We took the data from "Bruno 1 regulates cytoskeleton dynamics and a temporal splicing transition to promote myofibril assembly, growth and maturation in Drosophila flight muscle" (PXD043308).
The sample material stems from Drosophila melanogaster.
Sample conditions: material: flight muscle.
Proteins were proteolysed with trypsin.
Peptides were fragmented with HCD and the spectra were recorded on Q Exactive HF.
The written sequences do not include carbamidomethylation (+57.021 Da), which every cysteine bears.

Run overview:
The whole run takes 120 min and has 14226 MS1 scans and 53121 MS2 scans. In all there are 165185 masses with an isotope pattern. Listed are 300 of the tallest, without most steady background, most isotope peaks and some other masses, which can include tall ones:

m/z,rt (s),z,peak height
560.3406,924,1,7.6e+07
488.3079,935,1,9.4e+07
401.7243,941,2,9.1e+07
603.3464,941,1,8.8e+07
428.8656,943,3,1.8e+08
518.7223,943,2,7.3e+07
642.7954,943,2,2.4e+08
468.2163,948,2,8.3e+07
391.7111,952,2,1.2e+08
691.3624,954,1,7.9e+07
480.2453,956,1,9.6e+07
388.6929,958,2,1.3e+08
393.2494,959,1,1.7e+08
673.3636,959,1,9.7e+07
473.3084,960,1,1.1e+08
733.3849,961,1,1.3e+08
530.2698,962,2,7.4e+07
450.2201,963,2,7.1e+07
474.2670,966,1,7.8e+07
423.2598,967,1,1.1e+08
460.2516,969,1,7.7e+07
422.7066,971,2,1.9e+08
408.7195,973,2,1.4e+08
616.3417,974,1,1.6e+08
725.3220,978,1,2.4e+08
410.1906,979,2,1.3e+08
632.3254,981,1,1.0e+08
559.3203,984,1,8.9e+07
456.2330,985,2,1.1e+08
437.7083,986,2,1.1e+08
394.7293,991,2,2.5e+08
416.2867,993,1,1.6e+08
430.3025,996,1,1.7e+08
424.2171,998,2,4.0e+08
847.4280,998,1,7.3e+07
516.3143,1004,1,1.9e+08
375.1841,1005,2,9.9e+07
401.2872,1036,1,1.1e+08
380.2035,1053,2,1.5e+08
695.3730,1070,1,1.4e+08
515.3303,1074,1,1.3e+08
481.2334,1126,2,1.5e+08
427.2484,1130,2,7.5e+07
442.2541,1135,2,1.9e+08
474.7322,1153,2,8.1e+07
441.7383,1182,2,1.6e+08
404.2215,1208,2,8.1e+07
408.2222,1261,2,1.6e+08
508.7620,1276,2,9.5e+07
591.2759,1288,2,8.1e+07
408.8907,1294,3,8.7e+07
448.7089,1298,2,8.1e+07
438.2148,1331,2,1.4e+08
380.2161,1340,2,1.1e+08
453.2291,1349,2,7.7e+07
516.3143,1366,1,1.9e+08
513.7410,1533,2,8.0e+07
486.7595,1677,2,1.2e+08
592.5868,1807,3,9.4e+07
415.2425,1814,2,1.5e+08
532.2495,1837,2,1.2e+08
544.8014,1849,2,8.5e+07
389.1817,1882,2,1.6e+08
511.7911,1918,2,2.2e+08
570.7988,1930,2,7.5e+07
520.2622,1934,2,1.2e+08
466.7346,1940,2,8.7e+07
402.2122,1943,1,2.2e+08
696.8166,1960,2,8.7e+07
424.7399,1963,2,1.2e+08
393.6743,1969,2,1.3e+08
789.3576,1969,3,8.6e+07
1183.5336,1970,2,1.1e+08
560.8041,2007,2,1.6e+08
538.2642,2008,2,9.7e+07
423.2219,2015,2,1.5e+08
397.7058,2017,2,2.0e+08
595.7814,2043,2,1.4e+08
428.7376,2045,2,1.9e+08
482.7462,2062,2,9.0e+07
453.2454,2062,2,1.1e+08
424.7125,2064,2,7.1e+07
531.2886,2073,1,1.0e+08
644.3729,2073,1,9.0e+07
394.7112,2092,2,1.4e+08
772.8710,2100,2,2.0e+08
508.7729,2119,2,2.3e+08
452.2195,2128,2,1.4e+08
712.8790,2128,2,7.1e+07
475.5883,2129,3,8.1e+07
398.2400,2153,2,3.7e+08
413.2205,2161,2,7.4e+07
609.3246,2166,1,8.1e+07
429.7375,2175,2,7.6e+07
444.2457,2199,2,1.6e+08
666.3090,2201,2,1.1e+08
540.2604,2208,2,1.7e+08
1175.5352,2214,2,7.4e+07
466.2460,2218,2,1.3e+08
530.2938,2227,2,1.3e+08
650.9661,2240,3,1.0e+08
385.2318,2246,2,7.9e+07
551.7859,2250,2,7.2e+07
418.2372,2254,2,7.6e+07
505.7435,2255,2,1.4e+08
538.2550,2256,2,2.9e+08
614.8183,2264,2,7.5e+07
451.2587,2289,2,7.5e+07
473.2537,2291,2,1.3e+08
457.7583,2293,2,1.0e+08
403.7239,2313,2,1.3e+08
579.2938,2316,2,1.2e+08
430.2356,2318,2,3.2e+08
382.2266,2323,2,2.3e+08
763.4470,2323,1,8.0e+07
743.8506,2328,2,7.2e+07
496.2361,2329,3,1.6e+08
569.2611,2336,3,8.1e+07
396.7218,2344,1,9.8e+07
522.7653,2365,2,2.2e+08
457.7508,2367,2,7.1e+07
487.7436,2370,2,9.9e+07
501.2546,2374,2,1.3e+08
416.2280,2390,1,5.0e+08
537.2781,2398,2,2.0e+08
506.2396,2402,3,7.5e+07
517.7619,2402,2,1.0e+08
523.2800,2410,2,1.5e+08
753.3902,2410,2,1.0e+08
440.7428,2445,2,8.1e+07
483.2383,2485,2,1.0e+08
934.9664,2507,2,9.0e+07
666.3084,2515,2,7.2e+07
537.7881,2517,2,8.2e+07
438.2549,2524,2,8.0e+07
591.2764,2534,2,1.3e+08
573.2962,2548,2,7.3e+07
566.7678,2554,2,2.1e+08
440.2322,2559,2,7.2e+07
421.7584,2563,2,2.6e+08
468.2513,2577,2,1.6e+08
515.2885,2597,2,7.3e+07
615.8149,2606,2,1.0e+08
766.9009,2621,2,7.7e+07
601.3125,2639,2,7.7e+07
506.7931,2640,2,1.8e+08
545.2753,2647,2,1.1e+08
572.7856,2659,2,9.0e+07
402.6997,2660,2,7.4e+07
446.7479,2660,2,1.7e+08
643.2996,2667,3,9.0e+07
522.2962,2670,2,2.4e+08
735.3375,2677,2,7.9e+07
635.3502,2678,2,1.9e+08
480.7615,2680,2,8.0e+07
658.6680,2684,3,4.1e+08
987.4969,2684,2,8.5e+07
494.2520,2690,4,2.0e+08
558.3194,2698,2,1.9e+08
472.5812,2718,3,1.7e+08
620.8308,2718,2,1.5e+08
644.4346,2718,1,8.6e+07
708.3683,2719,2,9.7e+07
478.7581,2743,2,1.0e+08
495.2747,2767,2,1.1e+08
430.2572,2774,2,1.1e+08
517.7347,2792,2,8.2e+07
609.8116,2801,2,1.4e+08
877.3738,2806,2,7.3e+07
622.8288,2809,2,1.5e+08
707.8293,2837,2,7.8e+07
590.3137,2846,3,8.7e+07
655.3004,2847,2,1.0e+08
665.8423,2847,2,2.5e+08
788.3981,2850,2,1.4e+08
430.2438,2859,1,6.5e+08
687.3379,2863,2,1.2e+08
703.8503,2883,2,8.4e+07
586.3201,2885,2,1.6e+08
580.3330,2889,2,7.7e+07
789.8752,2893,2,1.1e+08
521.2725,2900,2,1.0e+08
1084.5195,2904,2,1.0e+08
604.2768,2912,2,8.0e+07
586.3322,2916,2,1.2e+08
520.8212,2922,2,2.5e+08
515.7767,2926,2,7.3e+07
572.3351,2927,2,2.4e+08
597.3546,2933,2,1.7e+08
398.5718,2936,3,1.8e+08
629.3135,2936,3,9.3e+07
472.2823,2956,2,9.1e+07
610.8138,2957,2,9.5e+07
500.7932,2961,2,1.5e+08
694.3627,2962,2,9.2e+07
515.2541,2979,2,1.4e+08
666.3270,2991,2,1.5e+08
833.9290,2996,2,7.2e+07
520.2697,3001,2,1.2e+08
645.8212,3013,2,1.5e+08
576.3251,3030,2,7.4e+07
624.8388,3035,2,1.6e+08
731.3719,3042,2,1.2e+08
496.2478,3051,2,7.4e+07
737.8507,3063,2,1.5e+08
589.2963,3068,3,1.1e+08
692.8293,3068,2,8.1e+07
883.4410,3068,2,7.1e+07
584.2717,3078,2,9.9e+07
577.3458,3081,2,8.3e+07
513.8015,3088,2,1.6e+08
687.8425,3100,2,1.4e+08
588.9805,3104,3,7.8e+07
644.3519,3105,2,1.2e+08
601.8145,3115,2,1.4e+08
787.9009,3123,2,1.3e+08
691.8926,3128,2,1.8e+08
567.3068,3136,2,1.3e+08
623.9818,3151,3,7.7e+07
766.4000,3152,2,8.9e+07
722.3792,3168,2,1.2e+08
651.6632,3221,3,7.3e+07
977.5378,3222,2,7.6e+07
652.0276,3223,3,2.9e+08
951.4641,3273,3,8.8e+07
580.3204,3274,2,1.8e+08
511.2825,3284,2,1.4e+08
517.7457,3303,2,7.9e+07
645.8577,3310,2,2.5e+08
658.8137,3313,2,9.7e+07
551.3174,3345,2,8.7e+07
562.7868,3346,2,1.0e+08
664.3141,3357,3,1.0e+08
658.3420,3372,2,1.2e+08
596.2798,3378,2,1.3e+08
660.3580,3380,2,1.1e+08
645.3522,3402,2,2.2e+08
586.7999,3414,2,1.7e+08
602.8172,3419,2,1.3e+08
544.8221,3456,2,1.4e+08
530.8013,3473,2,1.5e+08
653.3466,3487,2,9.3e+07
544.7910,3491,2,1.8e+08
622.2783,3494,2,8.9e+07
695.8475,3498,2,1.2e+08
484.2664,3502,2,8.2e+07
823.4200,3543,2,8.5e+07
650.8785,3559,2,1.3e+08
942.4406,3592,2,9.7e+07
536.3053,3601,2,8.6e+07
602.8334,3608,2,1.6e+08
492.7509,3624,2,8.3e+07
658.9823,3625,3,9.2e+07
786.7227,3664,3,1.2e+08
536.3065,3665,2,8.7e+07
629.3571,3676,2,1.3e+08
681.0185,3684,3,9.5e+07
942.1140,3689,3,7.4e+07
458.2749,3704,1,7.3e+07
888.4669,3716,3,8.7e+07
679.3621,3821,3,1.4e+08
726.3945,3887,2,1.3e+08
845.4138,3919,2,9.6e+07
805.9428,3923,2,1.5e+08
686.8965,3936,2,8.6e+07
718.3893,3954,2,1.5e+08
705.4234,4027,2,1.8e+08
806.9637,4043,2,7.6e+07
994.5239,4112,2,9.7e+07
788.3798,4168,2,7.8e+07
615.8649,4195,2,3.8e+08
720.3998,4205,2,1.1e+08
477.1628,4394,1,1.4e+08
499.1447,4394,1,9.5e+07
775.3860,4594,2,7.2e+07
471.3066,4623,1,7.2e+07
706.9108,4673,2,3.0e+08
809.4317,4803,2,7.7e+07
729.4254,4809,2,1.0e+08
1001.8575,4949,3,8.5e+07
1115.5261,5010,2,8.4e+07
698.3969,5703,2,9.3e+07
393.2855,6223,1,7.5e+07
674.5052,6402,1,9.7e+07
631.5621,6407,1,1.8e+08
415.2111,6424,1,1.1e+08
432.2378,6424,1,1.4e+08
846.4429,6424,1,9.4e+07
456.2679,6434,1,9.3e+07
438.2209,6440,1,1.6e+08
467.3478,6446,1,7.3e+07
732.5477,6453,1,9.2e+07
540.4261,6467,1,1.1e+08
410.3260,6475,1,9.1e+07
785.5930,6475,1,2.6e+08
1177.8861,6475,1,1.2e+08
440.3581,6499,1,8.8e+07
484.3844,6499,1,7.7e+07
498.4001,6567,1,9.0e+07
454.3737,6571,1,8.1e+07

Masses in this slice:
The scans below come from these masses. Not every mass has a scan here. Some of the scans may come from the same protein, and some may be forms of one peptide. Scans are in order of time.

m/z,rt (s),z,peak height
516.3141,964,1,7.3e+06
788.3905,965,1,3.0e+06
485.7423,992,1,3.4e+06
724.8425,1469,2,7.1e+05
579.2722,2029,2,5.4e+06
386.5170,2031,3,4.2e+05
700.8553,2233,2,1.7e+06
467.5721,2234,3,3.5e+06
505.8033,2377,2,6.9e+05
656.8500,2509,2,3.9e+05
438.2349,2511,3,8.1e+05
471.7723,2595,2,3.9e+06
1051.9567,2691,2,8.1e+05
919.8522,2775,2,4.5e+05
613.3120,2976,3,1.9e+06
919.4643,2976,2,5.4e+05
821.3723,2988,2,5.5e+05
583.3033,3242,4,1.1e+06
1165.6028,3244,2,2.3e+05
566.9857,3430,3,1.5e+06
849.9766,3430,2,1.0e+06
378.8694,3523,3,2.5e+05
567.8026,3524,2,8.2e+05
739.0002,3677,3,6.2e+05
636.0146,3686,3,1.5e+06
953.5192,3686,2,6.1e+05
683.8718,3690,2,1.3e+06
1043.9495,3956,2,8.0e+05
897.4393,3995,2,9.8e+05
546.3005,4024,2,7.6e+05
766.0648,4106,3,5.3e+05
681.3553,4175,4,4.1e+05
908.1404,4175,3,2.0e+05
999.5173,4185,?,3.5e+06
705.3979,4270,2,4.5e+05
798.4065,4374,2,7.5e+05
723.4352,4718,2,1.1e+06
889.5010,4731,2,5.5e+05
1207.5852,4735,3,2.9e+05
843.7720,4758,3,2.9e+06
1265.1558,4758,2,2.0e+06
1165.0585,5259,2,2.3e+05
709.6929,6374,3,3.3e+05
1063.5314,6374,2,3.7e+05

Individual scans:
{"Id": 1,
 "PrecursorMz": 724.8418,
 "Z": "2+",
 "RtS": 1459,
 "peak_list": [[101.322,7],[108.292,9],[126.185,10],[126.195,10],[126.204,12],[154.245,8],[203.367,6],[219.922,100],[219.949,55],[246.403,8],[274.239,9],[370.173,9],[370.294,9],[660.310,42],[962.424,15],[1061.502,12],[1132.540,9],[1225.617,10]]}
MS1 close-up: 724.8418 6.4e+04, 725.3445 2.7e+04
Best match: none found

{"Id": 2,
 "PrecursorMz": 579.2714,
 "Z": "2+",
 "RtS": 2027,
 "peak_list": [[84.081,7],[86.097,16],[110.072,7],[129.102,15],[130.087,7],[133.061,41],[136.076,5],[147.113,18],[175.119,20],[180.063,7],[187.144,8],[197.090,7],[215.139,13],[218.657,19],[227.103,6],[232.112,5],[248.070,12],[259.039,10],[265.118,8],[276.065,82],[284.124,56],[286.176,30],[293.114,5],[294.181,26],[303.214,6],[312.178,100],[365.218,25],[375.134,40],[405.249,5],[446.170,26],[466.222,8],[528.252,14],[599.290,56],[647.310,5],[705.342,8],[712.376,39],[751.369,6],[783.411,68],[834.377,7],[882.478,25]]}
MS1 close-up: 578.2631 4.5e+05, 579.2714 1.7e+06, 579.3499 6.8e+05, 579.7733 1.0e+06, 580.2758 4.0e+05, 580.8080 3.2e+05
Best match: DCVAIATDHR
Confidence: very high, 99%
From: Proteasome subunit beta type-3 (Prosbeta3, Q9XYN7)
Assigned peaks:
86.097 immonium L/I
110.072 immonium H
175.119 y1
248.070 a2
276.065 b2
286.176 internal IAT
312.178 y2
375.134 b3
446.170 b4
528.252 y4
599.290 y5
712.376 y6
783.411 y7
882.478 y8

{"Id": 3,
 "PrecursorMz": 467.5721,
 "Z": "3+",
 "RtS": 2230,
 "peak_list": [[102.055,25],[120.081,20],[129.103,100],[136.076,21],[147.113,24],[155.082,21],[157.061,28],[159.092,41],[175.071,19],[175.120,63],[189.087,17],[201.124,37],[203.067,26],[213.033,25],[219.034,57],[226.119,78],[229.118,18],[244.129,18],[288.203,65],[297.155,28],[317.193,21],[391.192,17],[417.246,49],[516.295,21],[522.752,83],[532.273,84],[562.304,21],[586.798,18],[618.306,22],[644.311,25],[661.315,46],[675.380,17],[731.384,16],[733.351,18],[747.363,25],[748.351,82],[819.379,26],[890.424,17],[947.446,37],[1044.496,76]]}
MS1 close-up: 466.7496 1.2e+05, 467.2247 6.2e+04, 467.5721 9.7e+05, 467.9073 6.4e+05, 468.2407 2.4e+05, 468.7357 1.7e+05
Best match: IDKPGAASEDELR
Confidence: very high, 99%
From: small monomeric GTPase (Sar1, Q9VD29)
Assigned peaks:
102.055 immonium E
155.082 internal PG
175.120 y1
201.124 a2
226.119 internal PGA
229.118 b2
244.129 internal DK
288.203 y2
297.155 internal PGAA
417.246 y3
522.752 y10^2
532.273 y4
586.798 y11^2
644.311 y12^2
661.315 y5
748.351 y6
819.379 y7
890.424 y8
947.446 y9
1044.496 y10

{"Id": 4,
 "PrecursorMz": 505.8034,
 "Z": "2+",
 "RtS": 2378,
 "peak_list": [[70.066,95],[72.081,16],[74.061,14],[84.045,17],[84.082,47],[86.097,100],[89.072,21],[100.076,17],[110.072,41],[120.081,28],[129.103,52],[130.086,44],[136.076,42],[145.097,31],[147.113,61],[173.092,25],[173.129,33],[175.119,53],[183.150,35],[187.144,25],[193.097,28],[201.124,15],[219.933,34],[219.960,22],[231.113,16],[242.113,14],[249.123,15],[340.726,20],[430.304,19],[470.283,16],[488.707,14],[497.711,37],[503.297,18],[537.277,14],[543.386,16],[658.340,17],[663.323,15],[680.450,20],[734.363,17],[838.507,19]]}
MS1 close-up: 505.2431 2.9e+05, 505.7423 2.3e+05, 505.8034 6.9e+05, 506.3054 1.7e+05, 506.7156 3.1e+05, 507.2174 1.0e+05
Best match: ATSAHLGLLK
Confidence: very high, 99%
From: Guanylate binding protein 128up (128up, P32234)
Assigned peaks:
74.061 immonium T
84.082 immonium K-NH3
86.097 immonium L/I
110.072 immonium H
129.103 y1-H2O
130.086 y1-NH3
145.097 a2
147.113 y1
173.092 b2
242.113 b3-H2O
340.726 y6^2
430.304 y4
470.283 y9^2
543.386 y5
680.450 y6
838.507 y8

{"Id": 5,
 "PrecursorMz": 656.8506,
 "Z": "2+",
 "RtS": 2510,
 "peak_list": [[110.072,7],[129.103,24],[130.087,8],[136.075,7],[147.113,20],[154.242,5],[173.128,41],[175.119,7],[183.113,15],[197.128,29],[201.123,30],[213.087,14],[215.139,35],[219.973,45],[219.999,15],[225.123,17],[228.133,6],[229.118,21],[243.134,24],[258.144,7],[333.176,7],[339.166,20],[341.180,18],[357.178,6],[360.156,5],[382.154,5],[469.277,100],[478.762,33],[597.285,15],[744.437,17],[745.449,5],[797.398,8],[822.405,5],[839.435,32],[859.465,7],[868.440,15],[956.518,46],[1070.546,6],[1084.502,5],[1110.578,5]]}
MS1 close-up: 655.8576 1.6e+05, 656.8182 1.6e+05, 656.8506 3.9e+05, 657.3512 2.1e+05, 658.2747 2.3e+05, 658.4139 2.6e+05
Best match: ELNPDFKPPQK
Confidence: very high, 99%
From: Asparagine--tRNA ligase, cytoplasmic (AsnRS, Q9V434)
Assigned peaks:
129.103 y1-H2O
130.087 y1-NH3
147.113 y1
213.087 internal PD
215.139 a2
225.123 b2-H2O
228.133 internal LN
243.134 b2
258.144 y2-NH3
339.166 b3-H2O
357.178 b3
360.156 internal PDF
469.277 y4
478.762 y8^2
744.437 y6
859.465 y7
956.518 y8

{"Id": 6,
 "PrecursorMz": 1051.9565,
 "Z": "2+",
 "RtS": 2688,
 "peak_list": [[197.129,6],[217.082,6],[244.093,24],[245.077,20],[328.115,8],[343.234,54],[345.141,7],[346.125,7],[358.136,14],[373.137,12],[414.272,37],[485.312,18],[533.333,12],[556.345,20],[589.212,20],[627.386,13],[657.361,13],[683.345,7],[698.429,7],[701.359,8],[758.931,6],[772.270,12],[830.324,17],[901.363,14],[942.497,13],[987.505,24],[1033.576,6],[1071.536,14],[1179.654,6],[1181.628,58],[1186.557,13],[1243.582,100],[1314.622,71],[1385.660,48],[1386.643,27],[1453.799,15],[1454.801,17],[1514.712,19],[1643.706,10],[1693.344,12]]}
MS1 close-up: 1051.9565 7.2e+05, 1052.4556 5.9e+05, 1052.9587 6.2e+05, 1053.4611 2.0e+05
Best match: DETNEEAAGDEDEAAAAAPVK
Confidence: very high, 99%
From: RE14391p (Sec63, Q9VS57)
Assigned peaks:
197.129 internal PV
217.082 a2
244.093 internal NE
245.077 b2
328.115 b3-H2O
343.234 y3
345.141 internal ETN
346.125 b3
373.137 internal NEE
414.272 y4
485.312 y5
556.345 y6
589.212 b5
627.386 y7
698.429 y8
772.270 b7-NH3
942.497 y10
1071.536 y11
1186.557 y12
1243.582 y13
1314.622 y14
1385.660 y15
1514.712 y16

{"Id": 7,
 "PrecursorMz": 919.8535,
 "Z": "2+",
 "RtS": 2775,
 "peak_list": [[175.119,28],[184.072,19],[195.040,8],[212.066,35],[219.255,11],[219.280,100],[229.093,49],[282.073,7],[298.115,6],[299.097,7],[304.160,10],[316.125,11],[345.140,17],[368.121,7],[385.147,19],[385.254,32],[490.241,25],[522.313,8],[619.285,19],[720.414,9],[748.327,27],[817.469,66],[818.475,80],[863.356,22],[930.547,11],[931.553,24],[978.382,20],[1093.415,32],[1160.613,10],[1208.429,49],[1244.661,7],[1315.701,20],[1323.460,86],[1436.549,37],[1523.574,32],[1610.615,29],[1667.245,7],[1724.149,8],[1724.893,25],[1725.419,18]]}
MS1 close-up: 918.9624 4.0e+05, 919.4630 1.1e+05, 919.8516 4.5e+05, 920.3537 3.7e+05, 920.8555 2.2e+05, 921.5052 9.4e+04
Best match: NNSSLDDDDDEEWER
Confidence: very high, 99%
From: RE14391p (Sec63, Q9VS57)
Assigned peaks:
175.119 y1
212.066 b2-NH3
229.093 b2
298.115 b3-H2O
299.097 b3-NH3
304.160 y2
316.125 b3
385.147 b4-H2O
490.241 y3
619.285 y4
748.327 y5
863.356 y6
978.382 y7
1093.415 y8
1208.429 y9
1323.460 y10
1436.549 y11
1523.574 y12
1610.615 y13

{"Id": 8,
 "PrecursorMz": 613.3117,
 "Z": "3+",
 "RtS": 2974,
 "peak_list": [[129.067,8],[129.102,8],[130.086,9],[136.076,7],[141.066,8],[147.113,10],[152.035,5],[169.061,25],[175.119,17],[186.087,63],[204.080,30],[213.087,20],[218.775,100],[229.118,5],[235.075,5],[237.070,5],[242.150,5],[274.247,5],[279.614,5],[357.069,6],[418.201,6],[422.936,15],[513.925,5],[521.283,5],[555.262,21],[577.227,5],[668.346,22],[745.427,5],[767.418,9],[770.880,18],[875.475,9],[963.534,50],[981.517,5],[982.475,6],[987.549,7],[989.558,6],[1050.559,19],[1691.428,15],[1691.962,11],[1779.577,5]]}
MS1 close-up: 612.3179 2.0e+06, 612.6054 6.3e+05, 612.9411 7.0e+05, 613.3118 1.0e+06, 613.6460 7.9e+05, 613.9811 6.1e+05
Best match: GQLPDYNSPVVLHNER
Confidence: very high, 99%
From: Guanylate binding protein 128up (128up, P32234)
Assigned peaks:
136.076 immonium Y
169.061 b2-NH3
175.119 y1
186.087 b2
213.087 internal PD
242.150 internal QL
418.201 y3
513.925 y13^3
555.262 y4
577.227 internal PDYNS
668.346 y5
767.418 y6
963.534 y8
1050.559 y9

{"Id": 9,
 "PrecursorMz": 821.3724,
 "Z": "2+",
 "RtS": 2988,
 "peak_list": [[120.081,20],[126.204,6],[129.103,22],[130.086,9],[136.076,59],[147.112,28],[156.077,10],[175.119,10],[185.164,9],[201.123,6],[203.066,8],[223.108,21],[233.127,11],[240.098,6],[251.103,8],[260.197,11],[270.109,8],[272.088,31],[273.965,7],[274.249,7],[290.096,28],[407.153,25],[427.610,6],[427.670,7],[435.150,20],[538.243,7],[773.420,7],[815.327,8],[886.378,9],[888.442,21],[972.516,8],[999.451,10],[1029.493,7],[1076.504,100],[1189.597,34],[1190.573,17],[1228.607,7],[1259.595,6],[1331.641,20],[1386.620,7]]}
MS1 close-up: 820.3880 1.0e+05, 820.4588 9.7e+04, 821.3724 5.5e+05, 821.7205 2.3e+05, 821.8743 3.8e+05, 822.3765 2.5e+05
Best match: SDSYLGMDQQQELK
Confidence: very high, 99%
From: RE14391p (Sec63, Q9VS57)
Assigned peaks:
129.103 y1-H2O
130.086 y1-NH3
136.076 immonium Y
147.112 y1
203.066 b2
223.108 internal SY-CO
251.103 internal SY
260.197 y2
272.088 b3-H2O
290.096 b3
435.150 b4-H2O
773.420 y6
888.442 y7
1076.504 y9
1189.597 y10

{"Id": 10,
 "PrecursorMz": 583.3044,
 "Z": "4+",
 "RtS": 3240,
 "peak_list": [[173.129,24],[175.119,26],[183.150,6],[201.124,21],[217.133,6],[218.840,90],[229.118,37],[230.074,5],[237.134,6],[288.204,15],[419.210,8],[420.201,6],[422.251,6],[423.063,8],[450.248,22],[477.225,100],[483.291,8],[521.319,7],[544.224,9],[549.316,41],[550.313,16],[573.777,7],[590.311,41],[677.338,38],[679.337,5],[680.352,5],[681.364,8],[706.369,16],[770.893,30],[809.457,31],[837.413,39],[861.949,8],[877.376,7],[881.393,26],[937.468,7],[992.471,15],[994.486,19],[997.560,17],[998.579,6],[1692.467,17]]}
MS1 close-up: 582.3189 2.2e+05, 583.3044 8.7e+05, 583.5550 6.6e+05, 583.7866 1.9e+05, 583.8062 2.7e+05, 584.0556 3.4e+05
Best match: LAQHVPTLHPTSEELSIGNMR
Confidence: very high, 99%
From: small monomeric GTPase (Sar1, Q9VD29)
Assigned peaks:
173.129 internal LS-CO
175.119 y1
201.124 internal LS
237.134 internal HV
420.201 y3
422.251 a4
450.248 b4
477.225 y4
521.319 a5
544.224 internal PTSEE
549.316 b5
590.311 y5
677.338 y6
706.369 b13^2
770.893 b14^2
861.949 b16-H2O^2
997.560 b9

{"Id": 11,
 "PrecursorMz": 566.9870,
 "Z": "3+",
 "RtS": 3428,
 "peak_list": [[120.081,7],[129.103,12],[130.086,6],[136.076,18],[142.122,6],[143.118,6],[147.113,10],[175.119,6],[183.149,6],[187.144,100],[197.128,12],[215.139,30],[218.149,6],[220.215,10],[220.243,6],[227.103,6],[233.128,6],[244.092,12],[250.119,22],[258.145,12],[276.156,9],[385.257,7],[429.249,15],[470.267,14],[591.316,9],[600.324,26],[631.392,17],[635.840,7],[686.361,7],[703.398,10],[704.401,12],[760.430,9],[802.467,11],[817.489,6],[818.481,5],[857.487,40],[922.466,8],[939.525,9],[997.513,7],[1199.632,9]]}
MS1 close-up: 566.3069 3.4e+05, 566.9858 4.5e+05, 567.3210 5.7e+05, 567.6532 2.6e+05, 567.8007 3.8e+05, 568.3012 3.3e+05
Best match: TLLTAPYHVTNLVEK
Confidence: very high, 99%
From: RE14391p (Sec63, Q9VS57)
Assigned peaks:
129.103 y1-H2O
130.086 y1-NH3
136.076 immonium Y
147.113 y1
187.144 a2
197.128 b2-H2O
215.139 b2
258.145 y2-H2O
276.156 y2
470.267 y8^2
591.316 y10-H2O^2
600.324 y10^2
635.840 y11^2
686.361 y12^2
703.398 y6
760.430 b7
802.467 y7
939.525 y8
1199.632 y10

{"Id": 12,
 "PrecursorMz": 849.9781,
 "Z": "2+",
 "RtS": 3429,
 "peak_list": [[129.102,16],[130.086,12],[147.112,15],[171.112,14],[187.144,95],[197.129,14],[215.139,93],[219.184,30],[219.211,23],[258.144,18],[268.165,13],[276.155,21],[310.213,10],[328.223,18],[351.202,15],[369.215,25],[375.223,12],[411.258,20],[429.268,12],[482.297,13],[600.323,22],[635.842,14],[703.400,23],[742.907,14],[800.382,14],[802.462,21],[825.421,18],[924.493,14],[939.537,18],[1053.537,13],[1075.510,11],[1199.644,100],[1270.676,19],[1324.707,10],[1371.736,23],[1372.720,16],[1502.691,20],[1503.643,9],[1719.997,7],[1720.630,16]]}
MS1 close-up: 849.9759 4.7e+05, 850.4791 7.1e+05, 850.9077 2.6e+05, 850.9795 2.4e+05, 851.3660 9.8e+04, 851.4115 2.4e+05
The same neutral mass as scan 11, in a different charge state and at about the same time. Recurring here: that scan's b2, y1, y2, y6, y7, y10, y10^2 and y11^2.
Best match: TLLTAPYHVTNLVEK
Confidence: very high, 99%
From: RE14391p (Sec63, Q9VS57)
Assigned peaks:
129.102 y1-H2O
130.086 y1-NH3
147.112 y1
187.144 a2
197.129 b2-H2O
215.139 b2
258.144 y2-H2O
276.155 y2
310.213 b3-H2O
328.223 b3
375.223 y3
411.258 b4-H2O
429.268 b4
482.297 b5-H2O
600.323 y10^2
635.842 y11^2
703.400 y6
742.907 y13^2
802.462 y7
1199.644 y10
1270.676 y11
1324.707 b12
1371.736 y12

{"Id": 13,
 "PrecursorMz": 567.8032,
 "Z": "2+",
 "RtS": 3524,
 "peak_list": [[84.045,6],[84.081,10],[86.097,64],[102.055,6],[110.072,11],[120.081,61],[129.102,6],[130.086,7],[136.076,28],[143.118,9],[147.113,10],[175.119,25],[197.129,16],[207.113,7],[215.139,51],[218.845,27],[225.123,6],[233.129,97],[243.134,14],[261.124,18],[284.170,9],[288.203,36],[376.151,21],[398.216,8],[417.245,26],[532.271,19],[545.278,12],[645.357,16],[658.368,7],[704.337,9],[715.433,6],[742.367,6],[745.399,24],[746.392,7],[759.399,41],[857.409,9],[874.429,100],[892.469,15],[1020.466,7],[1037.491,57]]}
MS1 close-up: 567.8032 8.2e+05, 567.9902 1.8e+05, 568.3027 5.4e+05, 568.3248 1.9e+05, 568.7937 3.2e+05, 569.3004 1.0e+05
Best match: ELFSLFNHK
Confidence: very high, 99%
From: pseudouridine 5'-phosphatase (Gs1l, E2QCN9)
Assigned peaks:
84.045 immonium E-H2O
84.081 immonium K-NH3
86.097 immonium L/I
102.055 a1
110.072 immonium H
120.081 immonium F
129.102 y1-H2O
130.086 y1-NH3
147.113 y1
215.139 a2
225.123 b2-H2O
243.134 b2
284.170 y2
398.216 y3
545.278 y4
658.368 y5
745.399 y6
892.469 y7

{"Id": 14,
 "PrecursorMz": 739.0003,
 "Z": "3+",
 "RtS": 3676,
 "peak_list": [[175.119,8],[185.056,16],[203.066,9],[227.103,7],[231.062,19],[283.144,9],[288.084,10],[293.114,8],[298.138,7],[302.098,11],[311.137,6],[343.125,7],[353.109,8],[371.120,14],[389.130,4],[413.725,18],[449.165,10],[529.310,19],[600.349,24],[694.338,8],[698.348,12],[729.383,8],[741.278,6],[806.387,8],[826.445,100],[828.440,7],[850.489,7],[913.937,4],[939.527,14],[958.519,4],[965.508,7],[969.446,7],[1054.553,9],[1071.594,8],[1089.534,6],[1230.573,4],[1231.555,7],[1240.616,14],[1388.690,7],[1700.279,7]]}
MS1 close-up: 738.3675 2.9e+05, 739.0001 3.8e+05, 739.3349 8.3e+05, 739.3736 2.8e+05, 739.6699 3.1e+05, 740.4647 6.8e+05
Best match: DDGTFYEFGEDIPEAPERK
Confidence: very high, 99%
From: Asparagine--tRNA ligase, cytoplasmic (AsnRS, Q9V434)
Assigned peaks:
203.066 a2
227.103 internal PE
231.062 b2
283.144 internal FY-CO
288.084 b3
293.114 internal YE
298.138 internal PEA
302.098 internal GED
311.137 internal FY
371.120 b4-H2O
389.130 b4
413.725 y7^2
449.165 internal FGED
529.310 y4
600.349 y5
694.338 y12^2
729.383 y6
826.445 y7
913.937 y15^2
939.527 y8
1054.553 y9
1240.616 y11

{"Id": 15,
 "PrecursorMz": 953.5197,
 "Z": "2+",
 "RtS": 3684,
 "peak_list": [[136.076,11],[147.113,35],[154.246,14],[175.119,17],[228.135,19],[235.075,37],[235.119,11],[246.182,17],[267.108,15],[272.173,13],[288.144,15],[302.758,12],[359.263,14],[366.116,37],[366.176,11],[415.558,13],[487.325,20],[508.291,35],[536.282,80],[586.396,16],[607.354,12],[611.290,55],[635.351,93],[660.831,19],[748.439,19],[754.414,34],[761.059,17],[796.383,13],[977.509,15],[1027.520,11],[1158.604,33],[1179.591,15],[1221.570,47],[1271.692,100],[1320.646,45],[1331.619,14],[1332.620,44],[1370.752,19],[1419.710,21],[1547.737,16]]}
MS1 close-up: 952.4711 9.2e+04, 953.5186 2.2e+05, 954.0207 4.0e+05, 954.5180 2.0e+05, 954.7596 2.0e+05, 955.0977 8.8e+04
Best match: VGIEHVLNDEDVVQIVK
Confidence: very high, 99%
From: Guanylate binding protein 128up (128up, P32234)
Assigned peaks:
147.113 y1
228.135 internal LN
246.182 y2
267.108 internal EH
359.263 y3
366.176 internal EHV
487.325 y4
508.291 a5
536.282 b5
586.396 y5
607.354 a6
611.290 b11^2
635.351 b6
660.831 b12^2
748.439 b7
754.414 y13^2
977.509 b9
1027.520 y9-NH3
1158.604 y10
1221.570 b11
1271.692 y11
1320.646 b12
1370.752 y12
1419.710 b13

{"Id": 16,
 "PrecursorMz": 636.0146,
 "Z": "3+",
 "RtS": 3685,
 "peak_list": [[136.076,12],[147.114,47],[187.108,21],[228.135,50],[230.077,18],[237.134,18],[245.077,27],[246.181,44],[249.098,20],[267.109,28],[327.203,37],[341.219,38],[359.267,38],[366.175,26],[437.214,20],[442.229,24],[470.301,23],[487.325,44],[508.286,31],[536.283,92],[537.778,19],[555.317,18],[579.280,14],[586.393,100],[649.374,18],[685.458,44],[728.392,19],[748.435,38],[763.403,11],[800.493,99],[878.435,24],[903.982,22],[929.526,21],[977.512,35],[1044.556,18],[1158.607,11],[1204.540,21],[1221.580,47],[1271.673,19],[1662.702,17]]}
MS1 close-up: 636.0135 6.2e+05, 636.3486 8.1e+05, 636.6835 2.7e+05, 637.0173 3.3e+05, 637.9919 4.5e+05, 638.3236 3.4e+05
Same neutral mass as scan 15, at another charge and at about the same time. Shared peaks include scan 15's b11, y1, y2, y3, y4, y5, y10 and y11.
Best match: VGIEHVLNDEDVVQIVK
Confidence: very high, 99%
From: Guanylate binding protein 128up (128up, P32234)
Assigned peaks:
147.114 y1
228.135 internal LN
230.077 internal ND
237.134 internal HV
245.077 internal DE
246.181 y2
249.098 internal EH-H2O
267.109 internal EH
327.203 internal VLN
341.219 internal VQI
359.267 y3
366.175 internal EHV
437.214 internal GIEH
442.229 internal VLND
470.301 y4-NH3
487.325 y4
508.286 a5
536.283 b5
586.393 y5
685.458 y6
748.435 b7
800.493 y7
903.982 y16^2
929.526 y8
977.512 b9
1044.556 y9
1158.607 y10
1204.540 b11-NH3
1221.580 b11
1271.673 y11

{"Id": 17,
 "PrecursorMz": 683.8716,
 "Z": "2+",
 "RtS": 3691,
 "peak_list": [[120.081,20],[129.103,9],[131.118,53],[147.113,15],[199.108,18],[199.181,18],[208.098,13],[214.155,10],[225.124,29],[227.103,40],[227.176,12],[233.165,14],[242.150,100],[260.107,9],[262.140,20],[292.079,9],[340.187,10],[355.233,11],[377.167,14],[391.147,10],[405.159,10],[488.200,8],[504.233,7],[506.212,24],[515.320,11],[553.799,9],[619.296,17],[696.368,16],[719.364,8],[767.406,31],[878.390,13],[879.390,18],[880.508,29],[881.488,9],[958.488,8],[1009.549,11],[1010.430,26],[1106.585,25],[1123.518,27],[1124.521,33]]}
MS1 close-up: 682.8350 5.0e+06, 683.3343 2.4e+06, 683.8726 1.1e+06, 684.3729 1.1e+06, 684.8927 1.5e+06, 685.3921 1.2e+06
Best match: LFPEIATSVAYR
Confidence: high, 90%
From: Acyl-coenzyme A oxidase (Acox57D-p, Q7K0I0)
Assigned peaks:
120.081 immonium F
233.165 a2
553.799 y10^2
696.368 y6
767.406 y7
1106.585 y10

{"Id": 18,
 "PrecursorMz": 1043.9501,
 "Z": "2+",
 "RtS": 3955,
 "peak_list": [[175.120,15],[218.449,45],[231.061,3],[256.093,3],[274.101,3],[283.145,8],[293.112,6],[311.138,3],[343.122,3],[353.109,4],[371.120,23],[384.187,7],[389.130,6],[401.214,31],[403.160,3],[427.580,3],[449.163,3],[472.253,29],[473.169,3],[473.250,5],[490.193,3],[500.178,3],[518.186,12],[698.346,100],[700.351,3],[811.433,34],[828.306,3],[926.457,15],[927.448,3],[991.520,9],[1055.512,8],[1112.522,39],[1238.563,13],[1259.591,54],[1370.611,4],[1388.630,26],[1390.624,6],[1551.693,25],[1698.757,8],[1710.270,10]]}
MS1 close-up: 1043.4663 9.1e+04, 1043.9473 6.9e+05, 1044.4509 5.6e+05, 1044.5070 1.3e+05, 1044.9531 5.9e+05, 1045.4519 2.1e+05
Compared with scan 14, this peptide measures about 128.09 Da lighter. Recurring here: that scan's b2 and b4. Moved by the same mass: scan 14's y4 to 401.214 (y3 here), y5 to 472.253 (y4 here), y7 to 698.346 (y6 here), y8 to 811.433 (y7 here), y9 to 926.457 (y8 here).
Best match: DDGTFYEFGEDIPEAPER
Confidence: very high, 99%
From: Asparagine--tRNA ligase, cytoplasmic (AsnRS, Q9V434)
Assigned peaks:
175.120 y1
231.061 b2
256.093 internal DGT-H2O
274.101 internal DGT
283.145 internal FY-CO
293.112 internal YE
311.138 internal FY
371.120 b4-H2O
384.187 y3-NH3
389.130 b4
401.214 y3
449.163 internal FGED
472.253 y4
518.186 b5-H2O
698.346 y6
811.433 y7
828.306 b7
926.457 y8
1055.512 y9
1112.522 y10
1259.591 y11
1370.611 y12-H2O
1388.630 y12
1551.693 y13
1698.757 y14

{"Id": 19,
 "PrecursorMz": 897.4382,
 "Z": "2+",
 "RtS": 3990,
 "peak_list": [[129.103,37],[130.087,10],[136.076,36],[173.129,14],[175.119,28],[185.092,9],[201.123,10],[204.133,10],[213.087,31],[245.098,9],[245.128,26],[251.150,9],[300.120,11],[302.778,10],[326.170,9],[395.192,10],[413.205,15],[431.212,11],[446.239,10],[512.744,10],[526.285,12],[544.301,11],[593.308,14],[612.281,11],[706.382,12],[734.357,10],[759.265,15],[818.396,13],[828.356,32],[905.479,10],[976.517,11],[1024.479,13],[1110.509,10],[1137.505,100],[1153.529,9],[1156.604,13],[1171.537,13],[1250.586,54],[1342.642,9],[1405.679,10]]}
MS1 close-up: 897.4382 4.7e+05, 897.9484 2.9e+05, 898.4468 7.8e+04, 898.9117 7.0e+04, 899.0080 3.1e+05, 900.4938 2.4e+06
Best match: IDTTLLGFDNNTWQR
Confidence: high, 90%
From: LD31969p (anon-EST:fe1H12, Q7K4M9)
Assigned peaks:
175.119 y1
201.123 a2
413.205 b4-H2O
431.212 b4
526.285 b5-H2O
544.301 b5
818.396 y6
976.517 b9
1137.505 y9
1250.586 y10

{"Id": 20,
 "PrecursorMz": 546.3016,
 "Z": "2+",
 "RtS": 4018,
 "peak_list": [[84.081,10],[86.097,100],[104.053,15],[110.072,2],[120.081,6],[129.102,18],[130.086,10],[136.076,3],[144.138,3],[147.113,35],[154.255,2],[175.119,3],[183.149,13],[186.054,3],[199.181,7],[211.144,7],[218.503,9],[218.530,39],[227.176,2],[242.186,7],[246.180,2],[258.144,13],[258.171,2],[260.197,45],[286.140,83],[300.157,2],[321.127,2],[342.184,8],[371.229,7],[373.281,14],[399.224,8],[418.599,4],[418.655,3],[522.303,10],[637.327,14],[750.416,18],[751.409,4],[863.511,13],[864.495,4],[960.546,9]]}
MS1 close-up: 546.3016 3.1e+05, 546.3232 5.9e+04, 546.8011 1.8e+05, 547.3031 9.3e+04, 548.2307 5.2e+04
Best match: MPLIDFSIR
Confidence: very high, 99%
From: RE14391p (Sec63, Q9VS57)
Assigned peaks:
86.097 immonium L/I
104.053 immonium M
120.081 immonium F
175.119 y1
342.184 b3
522.303 y4
637.327 y5
750.416 y6
863.511 y7
960.546 y8

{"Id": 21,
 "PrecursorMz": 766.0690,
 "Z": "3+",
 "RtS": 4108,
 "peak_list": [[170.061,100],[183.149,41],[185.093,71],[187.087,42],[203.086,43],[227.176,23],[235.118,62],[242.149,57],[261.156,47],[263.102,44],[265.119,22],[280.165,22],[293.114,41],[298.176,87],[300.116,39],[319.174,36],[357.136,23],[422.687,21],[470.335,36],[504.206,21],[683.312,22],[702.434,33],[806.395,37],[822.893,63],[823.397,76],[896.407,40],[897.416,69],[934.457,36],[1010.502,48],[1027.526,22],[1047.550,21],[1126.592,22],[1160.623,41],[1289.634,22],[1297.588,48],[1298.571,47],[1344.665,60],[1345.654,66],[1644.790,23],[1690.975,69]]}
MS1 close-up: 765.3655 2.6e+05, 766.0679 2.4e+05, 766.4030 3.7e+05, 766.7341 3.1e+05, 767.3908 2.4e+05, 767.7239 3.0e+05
Best match: SPLLQLPHLTEDHLYFMNK
Confidence: high, 90%
From: RE14391p (Sec63, Q9VS57)
Assigned peaks:
185.093 b2
261.156 y2
280.165 b3-H2O
298.176 b3
822.893 y13^2
823.397 y13^2 isotope
934.457 y15-H2O^2
1047.550 y17-H2O^2
1297.588 y10
1644.790 y13

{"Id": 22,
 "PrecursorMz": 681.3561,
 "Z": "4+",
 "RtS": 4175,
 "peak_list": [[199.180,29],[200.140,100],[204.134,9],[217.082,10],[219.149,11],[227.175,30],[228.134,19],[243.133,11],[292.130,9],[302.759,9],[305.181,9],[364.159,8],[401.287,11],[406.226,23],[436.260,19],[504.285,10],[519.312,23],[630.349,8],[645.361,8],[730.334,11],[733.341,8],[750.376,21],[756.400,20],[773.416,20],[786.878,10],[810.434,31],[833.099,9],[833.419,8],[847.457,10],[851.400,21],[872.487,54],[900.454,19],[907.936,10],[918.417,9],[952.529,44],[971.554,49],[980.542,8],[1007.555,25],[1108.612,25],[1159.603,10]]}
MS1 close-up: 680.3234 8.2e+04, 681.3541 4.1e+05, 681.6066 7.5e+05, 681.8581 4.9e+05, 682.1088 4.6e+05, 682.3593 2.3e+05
Best match: IDKPGAASEDELRNVFGLYQLTTGK
Confidence: high, 90%
From: small monomeric GTPase (Sar1, Q9VD29)
Assigned peaks:
204.134 y2
305.181 y3
406.226 y4
436.260 b4-H2O
519.312 y5
630.349 y6-NH3
810.434 y7
900.454 b17^2
980.542 y9

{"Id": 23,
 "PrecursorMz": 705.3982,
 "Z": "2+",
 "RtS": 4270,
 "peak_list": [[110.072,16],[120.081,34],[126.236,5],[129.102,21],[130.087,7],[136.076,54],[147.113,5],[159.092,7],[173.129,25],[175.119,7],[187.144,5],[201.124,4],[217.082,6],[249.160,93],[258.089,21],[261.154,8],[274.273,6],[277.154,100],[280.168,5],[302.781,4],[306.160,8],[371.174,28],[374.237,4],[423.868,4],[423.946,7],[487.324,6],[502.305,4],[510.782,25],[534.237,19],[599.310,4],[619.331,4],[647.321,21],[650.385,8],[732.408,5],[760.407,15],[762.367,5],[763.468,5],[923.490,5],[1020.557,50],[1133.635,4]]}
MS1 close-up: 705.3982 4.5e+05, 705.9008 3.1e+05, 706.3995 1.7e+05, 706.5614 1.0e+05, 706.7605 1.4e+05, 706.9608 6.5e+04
Best match: IYIPCIYLLNK
Confidence: very high, 99%
From: Guanylate binding protein 128up (128up, P32234)
Assigned peaks:
129.102 y1-H2O
130.087 y1-NH3
136.076 immonium Y
147.113 y1
249.160 a2
258.089 internal PC
261.154 y2
277.154 b2
371.174 internal IPC
374.237 y3
487.324 y4
510.782 y8^2
534.237 internal YIPC
619.331 a5
647.321 b5
650.385 y5
732.408 a6
760.407 b6
763.468 y6
923.490 y7
1020.557 y8
1133.635 y9

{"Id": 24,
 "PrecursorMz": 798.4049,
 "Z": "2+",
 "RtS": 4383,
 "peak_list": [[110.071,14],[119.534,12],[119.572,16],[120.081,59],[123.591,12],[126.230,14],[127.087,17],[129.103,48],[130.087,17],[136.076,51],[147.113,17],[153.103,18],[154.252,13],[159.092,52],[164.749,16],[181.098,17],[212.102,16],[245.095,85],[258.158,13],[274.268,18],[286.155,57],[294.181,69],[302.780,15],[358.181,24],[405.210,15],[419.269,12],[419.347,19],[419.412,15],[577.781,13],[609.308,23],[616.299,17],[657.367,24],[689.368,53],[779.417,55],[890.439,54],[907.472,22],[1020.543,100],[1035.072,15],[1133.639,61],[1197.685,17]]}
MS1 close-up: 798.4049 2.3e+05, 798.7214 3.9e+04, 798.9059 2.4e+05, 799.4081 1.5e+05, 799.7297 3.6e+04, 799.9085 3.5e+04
Best match: MSPM(ox)IIQGLWEFK
Confidence: very high, 99%
From: RE14391p (Sec63, Q9VS57)
Assigned peaks:
120.081 immonium F
129.103 y1-H2O
130.087 y1-NH3
147.113 y1
159.092 immonium W
245.095 internal PM(ox)
294.181 y2
358.181 internal PM(ox)I
405.210 y3-H2O
609.308 y4
657.367 y11-CH4SO^2
689.368 y11^2
779.417 y6
890.439 y7-NH3
907.472 y7
1020.543 y8
1133.639 y9

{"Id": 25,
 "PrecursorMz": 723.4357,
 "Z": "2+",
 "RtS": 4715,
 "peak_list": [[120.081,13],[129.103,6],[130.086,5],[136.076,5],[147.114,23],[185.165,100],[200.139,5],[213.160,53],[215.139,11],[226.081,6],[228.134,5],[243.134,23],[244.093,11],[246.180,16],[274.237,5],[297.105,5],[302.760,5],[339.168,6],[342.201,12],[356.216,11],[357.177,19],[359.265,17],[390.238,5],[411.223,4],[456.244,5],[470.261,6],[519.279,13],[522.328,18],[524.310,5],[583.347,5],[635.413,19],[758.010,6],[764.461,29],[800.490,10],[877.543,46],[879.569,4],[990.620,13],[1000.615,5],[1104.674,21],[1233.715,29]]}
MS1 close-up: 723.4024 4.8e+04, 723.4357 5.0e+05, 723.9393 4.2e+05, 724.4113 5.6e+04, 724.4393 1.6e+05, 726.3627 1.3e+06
Best match: VLENLLELYLVK
Confidence: very high, 99%
From: Acyl-coenzyme A oxidase (Acox57D-p, Q7K0I0)
Assigned peaks:
129.103 y1-H2O
130.086 y1-NH3
136.076 immonium Y
147.114 y1
185.165 a2
200.139 internal NL-CO
213.160 b2
215.139 internal LE-CO
226.081 internal EN-H2O
228.134 internal NL
243.134 internal LE
244.093 internal EN
246.180 y2
339.168 internal LEN-H2O
342.201 b3
356.216 internal LLE
357.177 internal LEN
359.265 y3
390.238 internal LYL
456.244 b4
470.261 internal LENL
519.279 internal LELY
522.328 y4
635.413 y5
764.461 y6
877.543 y7
990.620 y8
1104.674 y9
1233.715 y10

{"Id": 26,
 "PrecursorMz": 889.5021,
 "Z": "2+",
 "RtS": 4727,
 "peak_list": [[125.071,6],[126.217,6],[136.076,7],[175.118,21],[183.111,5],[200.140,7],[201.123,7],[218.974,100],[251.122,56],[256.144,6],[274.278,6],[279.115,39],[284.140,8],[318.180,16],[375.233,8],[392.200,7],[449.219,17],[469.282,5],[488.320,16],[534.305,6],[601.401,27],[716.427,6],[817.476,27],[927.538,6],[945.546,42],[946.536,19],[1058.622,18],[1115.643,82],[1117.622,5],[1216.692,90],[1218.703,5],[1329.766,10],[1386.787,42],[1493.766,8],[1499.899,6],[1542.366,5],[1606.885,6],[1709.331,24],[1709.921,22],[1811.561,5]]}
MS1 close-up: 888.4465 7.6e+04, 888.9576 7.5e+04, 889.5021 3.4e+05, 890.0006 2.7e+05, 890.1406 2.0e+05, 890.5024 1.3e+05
Best match: MFLGLTGLQTDILTVR
Confidence: very high, 99%
From: Proteasome subunit beta type-3 (Prosbeta3, Q9XYN7)
Assigned peaks:
175.118 y1
183.111 internal TV-H2O
201.123 internal TV
251.122 a2
279.115 b2
318.180 internal FLG
375.233 y3
392.200 b3
449.219 b4
488.320 y4
601.401 y5
716.427 y6
817.476 y7
927.538 y8-H2O
945.546 y8
1058.622 y9
1115.643 y10
1216.692 y11
1329.766 y12
1386.787 y13
1499.899 y14

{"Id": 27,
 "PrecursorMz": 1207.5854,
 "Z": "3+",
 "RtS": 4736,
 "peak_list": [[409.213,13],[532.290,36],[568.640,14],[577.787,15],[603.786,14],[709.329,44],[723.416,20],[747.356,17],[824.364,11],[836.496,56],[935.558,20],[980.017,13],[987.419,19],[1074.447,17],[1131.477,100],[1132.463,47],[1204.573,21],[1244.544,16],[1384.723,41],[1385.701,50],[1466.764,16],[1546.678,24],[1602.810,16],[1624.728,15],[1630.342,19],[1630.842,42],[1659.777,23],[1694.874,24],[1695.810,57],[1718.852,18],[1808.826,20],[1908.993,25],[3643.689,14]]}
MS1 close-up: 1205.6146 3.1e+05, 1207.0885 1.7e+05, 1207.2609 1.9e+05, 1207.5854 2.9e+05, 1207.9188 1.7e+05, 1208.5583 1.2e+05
Best match: LRPDAVAIVDGFDFSDLQLNSTLGSYDGNAYER at M+2
Confidence: high, 90%
From: Acyl-coenzyme A oxidase (Acox57D-p, Q7K0I0)
Assigned peaks:
709.329 y6
723.416 b7
824.364 y7
836.496 b8
935.558 b9
987.419 y8
1074.447 y9
1131.477 y10
1244.544 y11
1546.678 y14
1659.777 y15
1718.852 b16

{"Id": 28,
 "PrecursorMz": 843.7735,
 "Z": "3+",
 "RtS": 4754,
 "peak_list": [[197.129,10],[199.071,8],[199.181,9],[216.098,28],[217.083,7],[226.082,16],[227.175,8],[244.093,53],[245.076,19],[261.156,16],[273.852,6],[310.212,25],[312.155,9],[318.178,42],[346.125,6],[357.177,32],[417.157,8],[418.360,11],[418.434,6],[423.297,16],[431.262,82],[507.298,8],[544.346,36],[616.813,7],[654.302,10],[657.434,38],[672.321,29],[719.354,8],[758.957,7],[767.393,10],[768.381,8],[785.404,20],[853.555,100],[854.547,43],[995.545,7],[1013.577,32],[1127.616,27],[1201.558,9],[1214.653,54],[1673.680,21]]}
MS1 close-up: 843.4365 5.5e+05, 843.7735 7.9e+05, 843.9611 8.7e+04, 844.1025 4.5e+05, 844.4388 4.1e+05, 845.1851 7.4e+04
Best match: NELDSLLTDEALSNCPVLILGNK at M+1
Confidence: very high, 99%
From: small monomeric GTPase (Sar1, Q9VD29)
Assigned peaks:
197.129 internal PV
199.071 internal TD-H2O
199.181 internal LL-CO
216.098 a2
217.083 internal TD
226.082 b2-H2O
227.175 internal LL
244.093 b2
245.076 internal DE
261.156 y2
310.212 internal PVL
318.178 y3
346.125 internal TDE
357.177 b3
423.297 internal PVLI
431.262 y4
507.298 y9^2
544.346 y5
654.302 b6-H2O
657.434 y6
672.321 b6
767.393 b7-H2O
768.381 b7-NH3
785.404 b7
853.555 y8
1013.577 y9
1127.616 y10
1201.558 b11
1214.653 y11

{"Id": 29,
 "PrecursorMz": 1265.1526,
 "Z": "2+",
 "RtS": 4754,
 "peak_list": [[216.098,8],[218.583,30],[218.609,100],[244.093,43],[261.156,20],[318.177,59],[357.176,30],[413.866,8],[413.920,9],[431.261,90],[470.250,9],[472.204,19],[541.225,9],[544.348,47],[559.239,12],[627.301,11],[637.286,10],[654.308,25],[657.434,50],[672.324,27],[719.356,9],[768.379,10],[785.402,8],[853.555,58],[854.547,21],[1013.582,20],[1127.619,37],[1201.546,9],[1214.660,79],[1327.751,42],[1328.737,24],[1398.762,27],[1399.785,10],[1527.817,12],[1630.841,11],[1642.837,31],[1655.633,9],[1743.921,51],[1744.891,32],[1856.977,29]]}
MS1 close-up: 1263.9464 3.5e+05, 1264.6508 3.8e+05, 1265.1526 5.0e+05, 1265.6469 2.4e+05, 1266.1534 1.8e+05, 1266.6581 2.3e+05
Best match: NELDSLLTDEALSNCPVLILGNK at M+1
Confidence: very high, 99%
From: small monomeric GTPase (Sar1, Q9VD29)
Assigned peaks:
216.098 a2
244.093 b2
261.156 y2
318.177 y3
357.176 b3
431.261 y4
472.204 b4
541.225 b5-H2O
544.348 y5
559.239 b5
654.308 b6-H2O
657.434 y6
672.324 b6
768.379 b7-NH3
785.402 b7
853.555 y8
1013.582 y9
1127.619 y10
1201.546 b11
1214.660 y11
1327.751 y12
1398.762 y13
1527.817 y14
1642.837 y15
1743.921 y16
1856.977 y17

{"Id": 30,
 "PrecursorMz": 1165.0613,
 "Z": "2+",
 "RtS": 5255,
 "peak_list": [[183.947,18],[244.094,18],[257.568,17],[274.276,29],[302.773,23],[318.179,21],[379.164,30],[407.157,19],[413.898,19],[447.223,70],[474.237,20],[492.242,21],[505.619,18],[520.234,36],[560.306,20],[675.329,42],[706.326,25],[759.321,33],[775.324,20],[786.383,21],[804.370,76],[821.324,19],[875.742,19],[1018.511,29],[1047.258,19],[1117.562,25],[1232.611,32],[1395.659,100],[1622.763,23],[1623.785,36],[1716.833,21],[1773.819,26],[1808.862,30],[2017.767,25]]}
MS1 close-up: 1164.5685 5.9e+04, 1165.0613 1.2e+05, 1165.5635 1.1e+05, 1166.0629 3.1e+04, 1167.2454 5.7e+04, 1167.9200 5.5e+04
Best match: AGDYLWNLYDVTIEDIENGK at M+1
Confidence: high, 95%
From: Acyl-coenzyme A oxidase (Acox57D-p, Q7K0I0)
Assigned peaks:
244.094 b3
318.179 y3
379.164 a4
407.157 b4
447.223 y4
520.234 b5
560.306 y5
675.329 y6
706.326 b6
804.370 y7
1018.511 y9
1117.562 y10
1232.611 y11
1395.659 y12
1622.763 y14
1808.862 y15

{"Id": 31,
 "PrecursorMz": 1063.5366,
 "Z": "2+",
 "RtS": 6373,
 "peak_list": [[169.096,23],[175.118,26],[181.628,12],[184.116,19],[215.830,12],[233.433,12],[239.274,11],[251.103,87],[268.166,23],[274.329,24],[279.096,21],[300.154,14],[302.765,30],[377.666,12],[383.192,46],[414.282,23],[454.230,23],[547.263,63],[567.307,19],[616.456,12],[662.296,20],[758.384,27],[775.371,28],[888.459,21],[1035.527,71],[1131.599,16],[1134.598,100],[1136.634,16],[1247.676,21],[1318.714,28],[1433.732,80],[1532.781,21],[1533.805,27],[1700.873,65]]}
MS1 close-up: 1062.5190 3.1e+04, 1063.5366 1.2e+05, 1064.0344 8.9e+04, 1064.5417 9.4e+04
Best match: DYFPAVDAIVFLIDAWDR
Confidence: very high, 99%
From: small monomeric GTPase (Sar1, Q9VD29)
Assigned peaks:
169.096 internal PA
175.118 y1
251.103 a2
268.166 internal PAV
279.096 b2
300.154 internal DAI
383.192 internal PAVD
454.230 internal PAVDA
547.263 y4
662.296 y5
758.384 y13-NH3^2
775.371 y6
888.459 y7
1035.527 y8
1134.598 y9
1247.676 y10
1318.714 y11
1433.732 y12
1532.781 y13
1700.873 y15

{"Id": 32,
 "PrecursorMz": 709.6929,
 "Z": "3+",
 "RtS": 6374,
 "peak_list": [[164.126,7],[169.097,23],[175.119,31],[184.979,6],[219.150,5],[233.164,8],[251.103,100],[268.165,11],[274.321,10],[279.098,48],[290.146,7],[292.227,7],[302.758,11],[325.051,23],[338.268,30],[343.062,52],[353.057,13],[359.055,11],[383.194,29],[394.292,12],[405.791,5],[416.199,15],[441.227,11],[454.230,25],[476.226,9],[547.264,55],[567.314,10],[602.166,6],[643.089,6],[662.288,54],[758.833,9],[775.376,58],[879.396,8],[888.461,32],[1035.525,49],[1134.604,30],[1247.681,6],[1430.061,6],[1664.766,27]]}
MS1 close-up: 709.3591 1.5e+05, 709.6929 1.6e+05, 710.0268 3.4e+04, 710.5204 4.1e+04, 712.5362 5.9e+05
Best match: DYFPAVDAIVFLIDAWDR at M+1
Confidence: very high, 99%
From: small monomeric GTPase (Sar1, Q9VD29)
Assigned peaks:
169.097 internal PA
175.119 y1
251.103 a2
268.165 internal PAV
279.098 b2
290.146 y2
383.194 internal PAVD
454.230 internal PAVDA
476.226 y3
547.264 y4
567.314 internal PAVDAI
662.288 y5
775.376 y6
879.396 b8
888.461 y7
1035.525 y8
1134.604 y9
1247.681 y10

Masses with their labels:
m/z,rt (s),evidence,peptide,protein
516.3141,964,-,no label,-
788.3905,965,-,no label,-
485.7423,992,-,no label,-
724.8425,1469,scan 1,no label,-
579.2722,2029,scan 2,DCVAIATDHR,Prosbeta3
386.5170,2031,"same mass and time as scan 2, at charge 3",DCVAIATDHR,Prosbeta3
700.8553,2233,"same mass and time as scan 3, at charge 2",IDKPGAASEDELR,Sar1
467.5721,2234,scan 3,IDKPGAASEDELR,Sar1
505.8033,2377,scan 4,ATSAHLGLLK,128up
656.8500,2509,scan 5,ELNPDFKPPQK,AsnRS
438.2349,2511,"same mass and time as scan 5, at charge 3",ELNPDFKPPQK,AsnRS
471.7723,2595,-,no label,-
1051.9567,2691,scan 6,DETNEEAAGDEDEAAAAAPVK,Sec63
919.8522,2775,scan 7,NNSSLDDDDDEEWER,Sec63
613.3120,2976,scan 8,GQLPDYNSPVVLHNER,128up
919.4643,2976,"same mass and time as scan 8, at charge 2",GQLPDYNSPVVLHNER,128up
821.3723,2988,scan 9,SDSYLGMDQQQELK,Sec63
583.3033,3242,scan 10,LAQHVPTLHPTSEELSIGNMR,Sar1
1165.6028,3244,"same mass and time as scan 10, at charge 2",LAQHVPTLHPTSEELSIGNMR,Sar1
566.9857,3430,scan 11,TLLTAPYHVTNLVEK,Sec63
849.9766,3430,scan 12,TLLTAPYHVTNLVEK,Sec63
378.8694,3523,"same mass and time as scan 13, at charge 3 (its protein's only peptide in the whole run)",ELFSLFNHK,Gs1l (rests on one peptide)
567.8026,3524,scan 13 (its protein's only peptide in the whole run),ELFSLFNHK,Gs1l (rests on one peptide)
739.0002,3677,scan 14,DDGTFYEFGEDIPEAPERK,AsnRS
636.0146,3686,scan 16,VGIEHVLNDEDVVQIVK,128up
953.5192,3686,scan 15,VGIEHVLNDEDVVQIVK,128up
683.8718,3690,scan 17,LFPEIATSVAYR,Acox57D-p
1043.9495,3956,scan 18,DDGTFYEFGEDIPEAPER,AsnRS
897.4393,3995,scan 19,IDTTLLGFDNNTWQR,anon-EST:fe1H12
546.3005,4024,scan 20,MPLIDFSIR,Sec63
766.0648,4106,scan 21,SPLLQLPHLTEDHLYFMNK,Sec63
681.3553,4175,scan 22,IDKPGAASEDELRNVFGLYQLTTGK,Sar1
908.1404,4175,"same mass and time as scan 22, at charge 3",IDKPGAASEDELRNVFGLYQLTTGK,Sar1
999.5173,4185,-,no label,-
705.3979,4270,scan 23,IYIPCIYLLNK,128up
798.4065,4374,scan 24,MSPM(ox)IIQGLWEFK,Sec63
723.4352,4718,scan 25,VLENLLELYLVK,Acox57D-p
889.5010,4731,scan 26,MFLGLTGLQTDILTVR,Prosbeta3
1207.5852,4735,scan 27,LRPDAVAIVDGFDFSDLQLNSTLGSYDGNAYER at M+2,Acox57D-p
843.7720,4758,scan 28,NELDSLLTDEALSNCPVLILGNK at M+1,Sar1
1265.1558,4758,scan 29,NELDSLLTDEALSNCPVLILGNK at M+1,Sar1
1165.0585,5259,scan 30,AGDYLWNLYDVTIEDIENGK at M+1,Acox57D-p
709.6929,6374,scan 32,DYFPAVDAIVFLIDAWDR at M+1,Sar1
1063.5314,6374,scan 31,DYFPAVDAIVFLIDAWDR,Sar1

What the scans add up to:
- Scans 2 and 26: 2 peptides of Proteasome subunit beta type-3 (Prosbeta3, Q9XYN7). These scans cover residues 18-27 and 49-64 of its 205 residues.
- Scans 3, 10, 22, 28, 29, 31 and 32: 5 peptides of small monomeric GTPase (Sar1, Q9VD29). These scans cover residues 45-65, 83-100 and 108-155 of its 193 residues.
- Scans 4, 8, 15, 16 and 23: 4 peptides of Guanylate binding protein 128up (128up, P32234). These scans cover residues 23-32, 239-249, 300-315 and 350-366 of its 368 residues.
- Scans 5, 14 and 18: 3 peptides of Asparagine--tRNA ligase, cytoplasmic (AsnRS, Q9V434). These scans cover residues 386-396 and 418-436 of its 558 residues.
- Scans 6, 7, 9, 11, 12, 20, 21 and 24: 7 peptides of RE14391p (Sec63, Q9VS57). These scans cover residues 370-401, 441-449, 495-515, 597-611, 656-670 and 694-707 of its 753 residues.
- Scans 17, 25, 27 and 30: 4 peptides of Acyl-coenzyme A oxidase (Acox57D-p, Q7K0I0). These scans cover residues 351-362, 364-383, 569-580 and 614-646 of its 677 residues.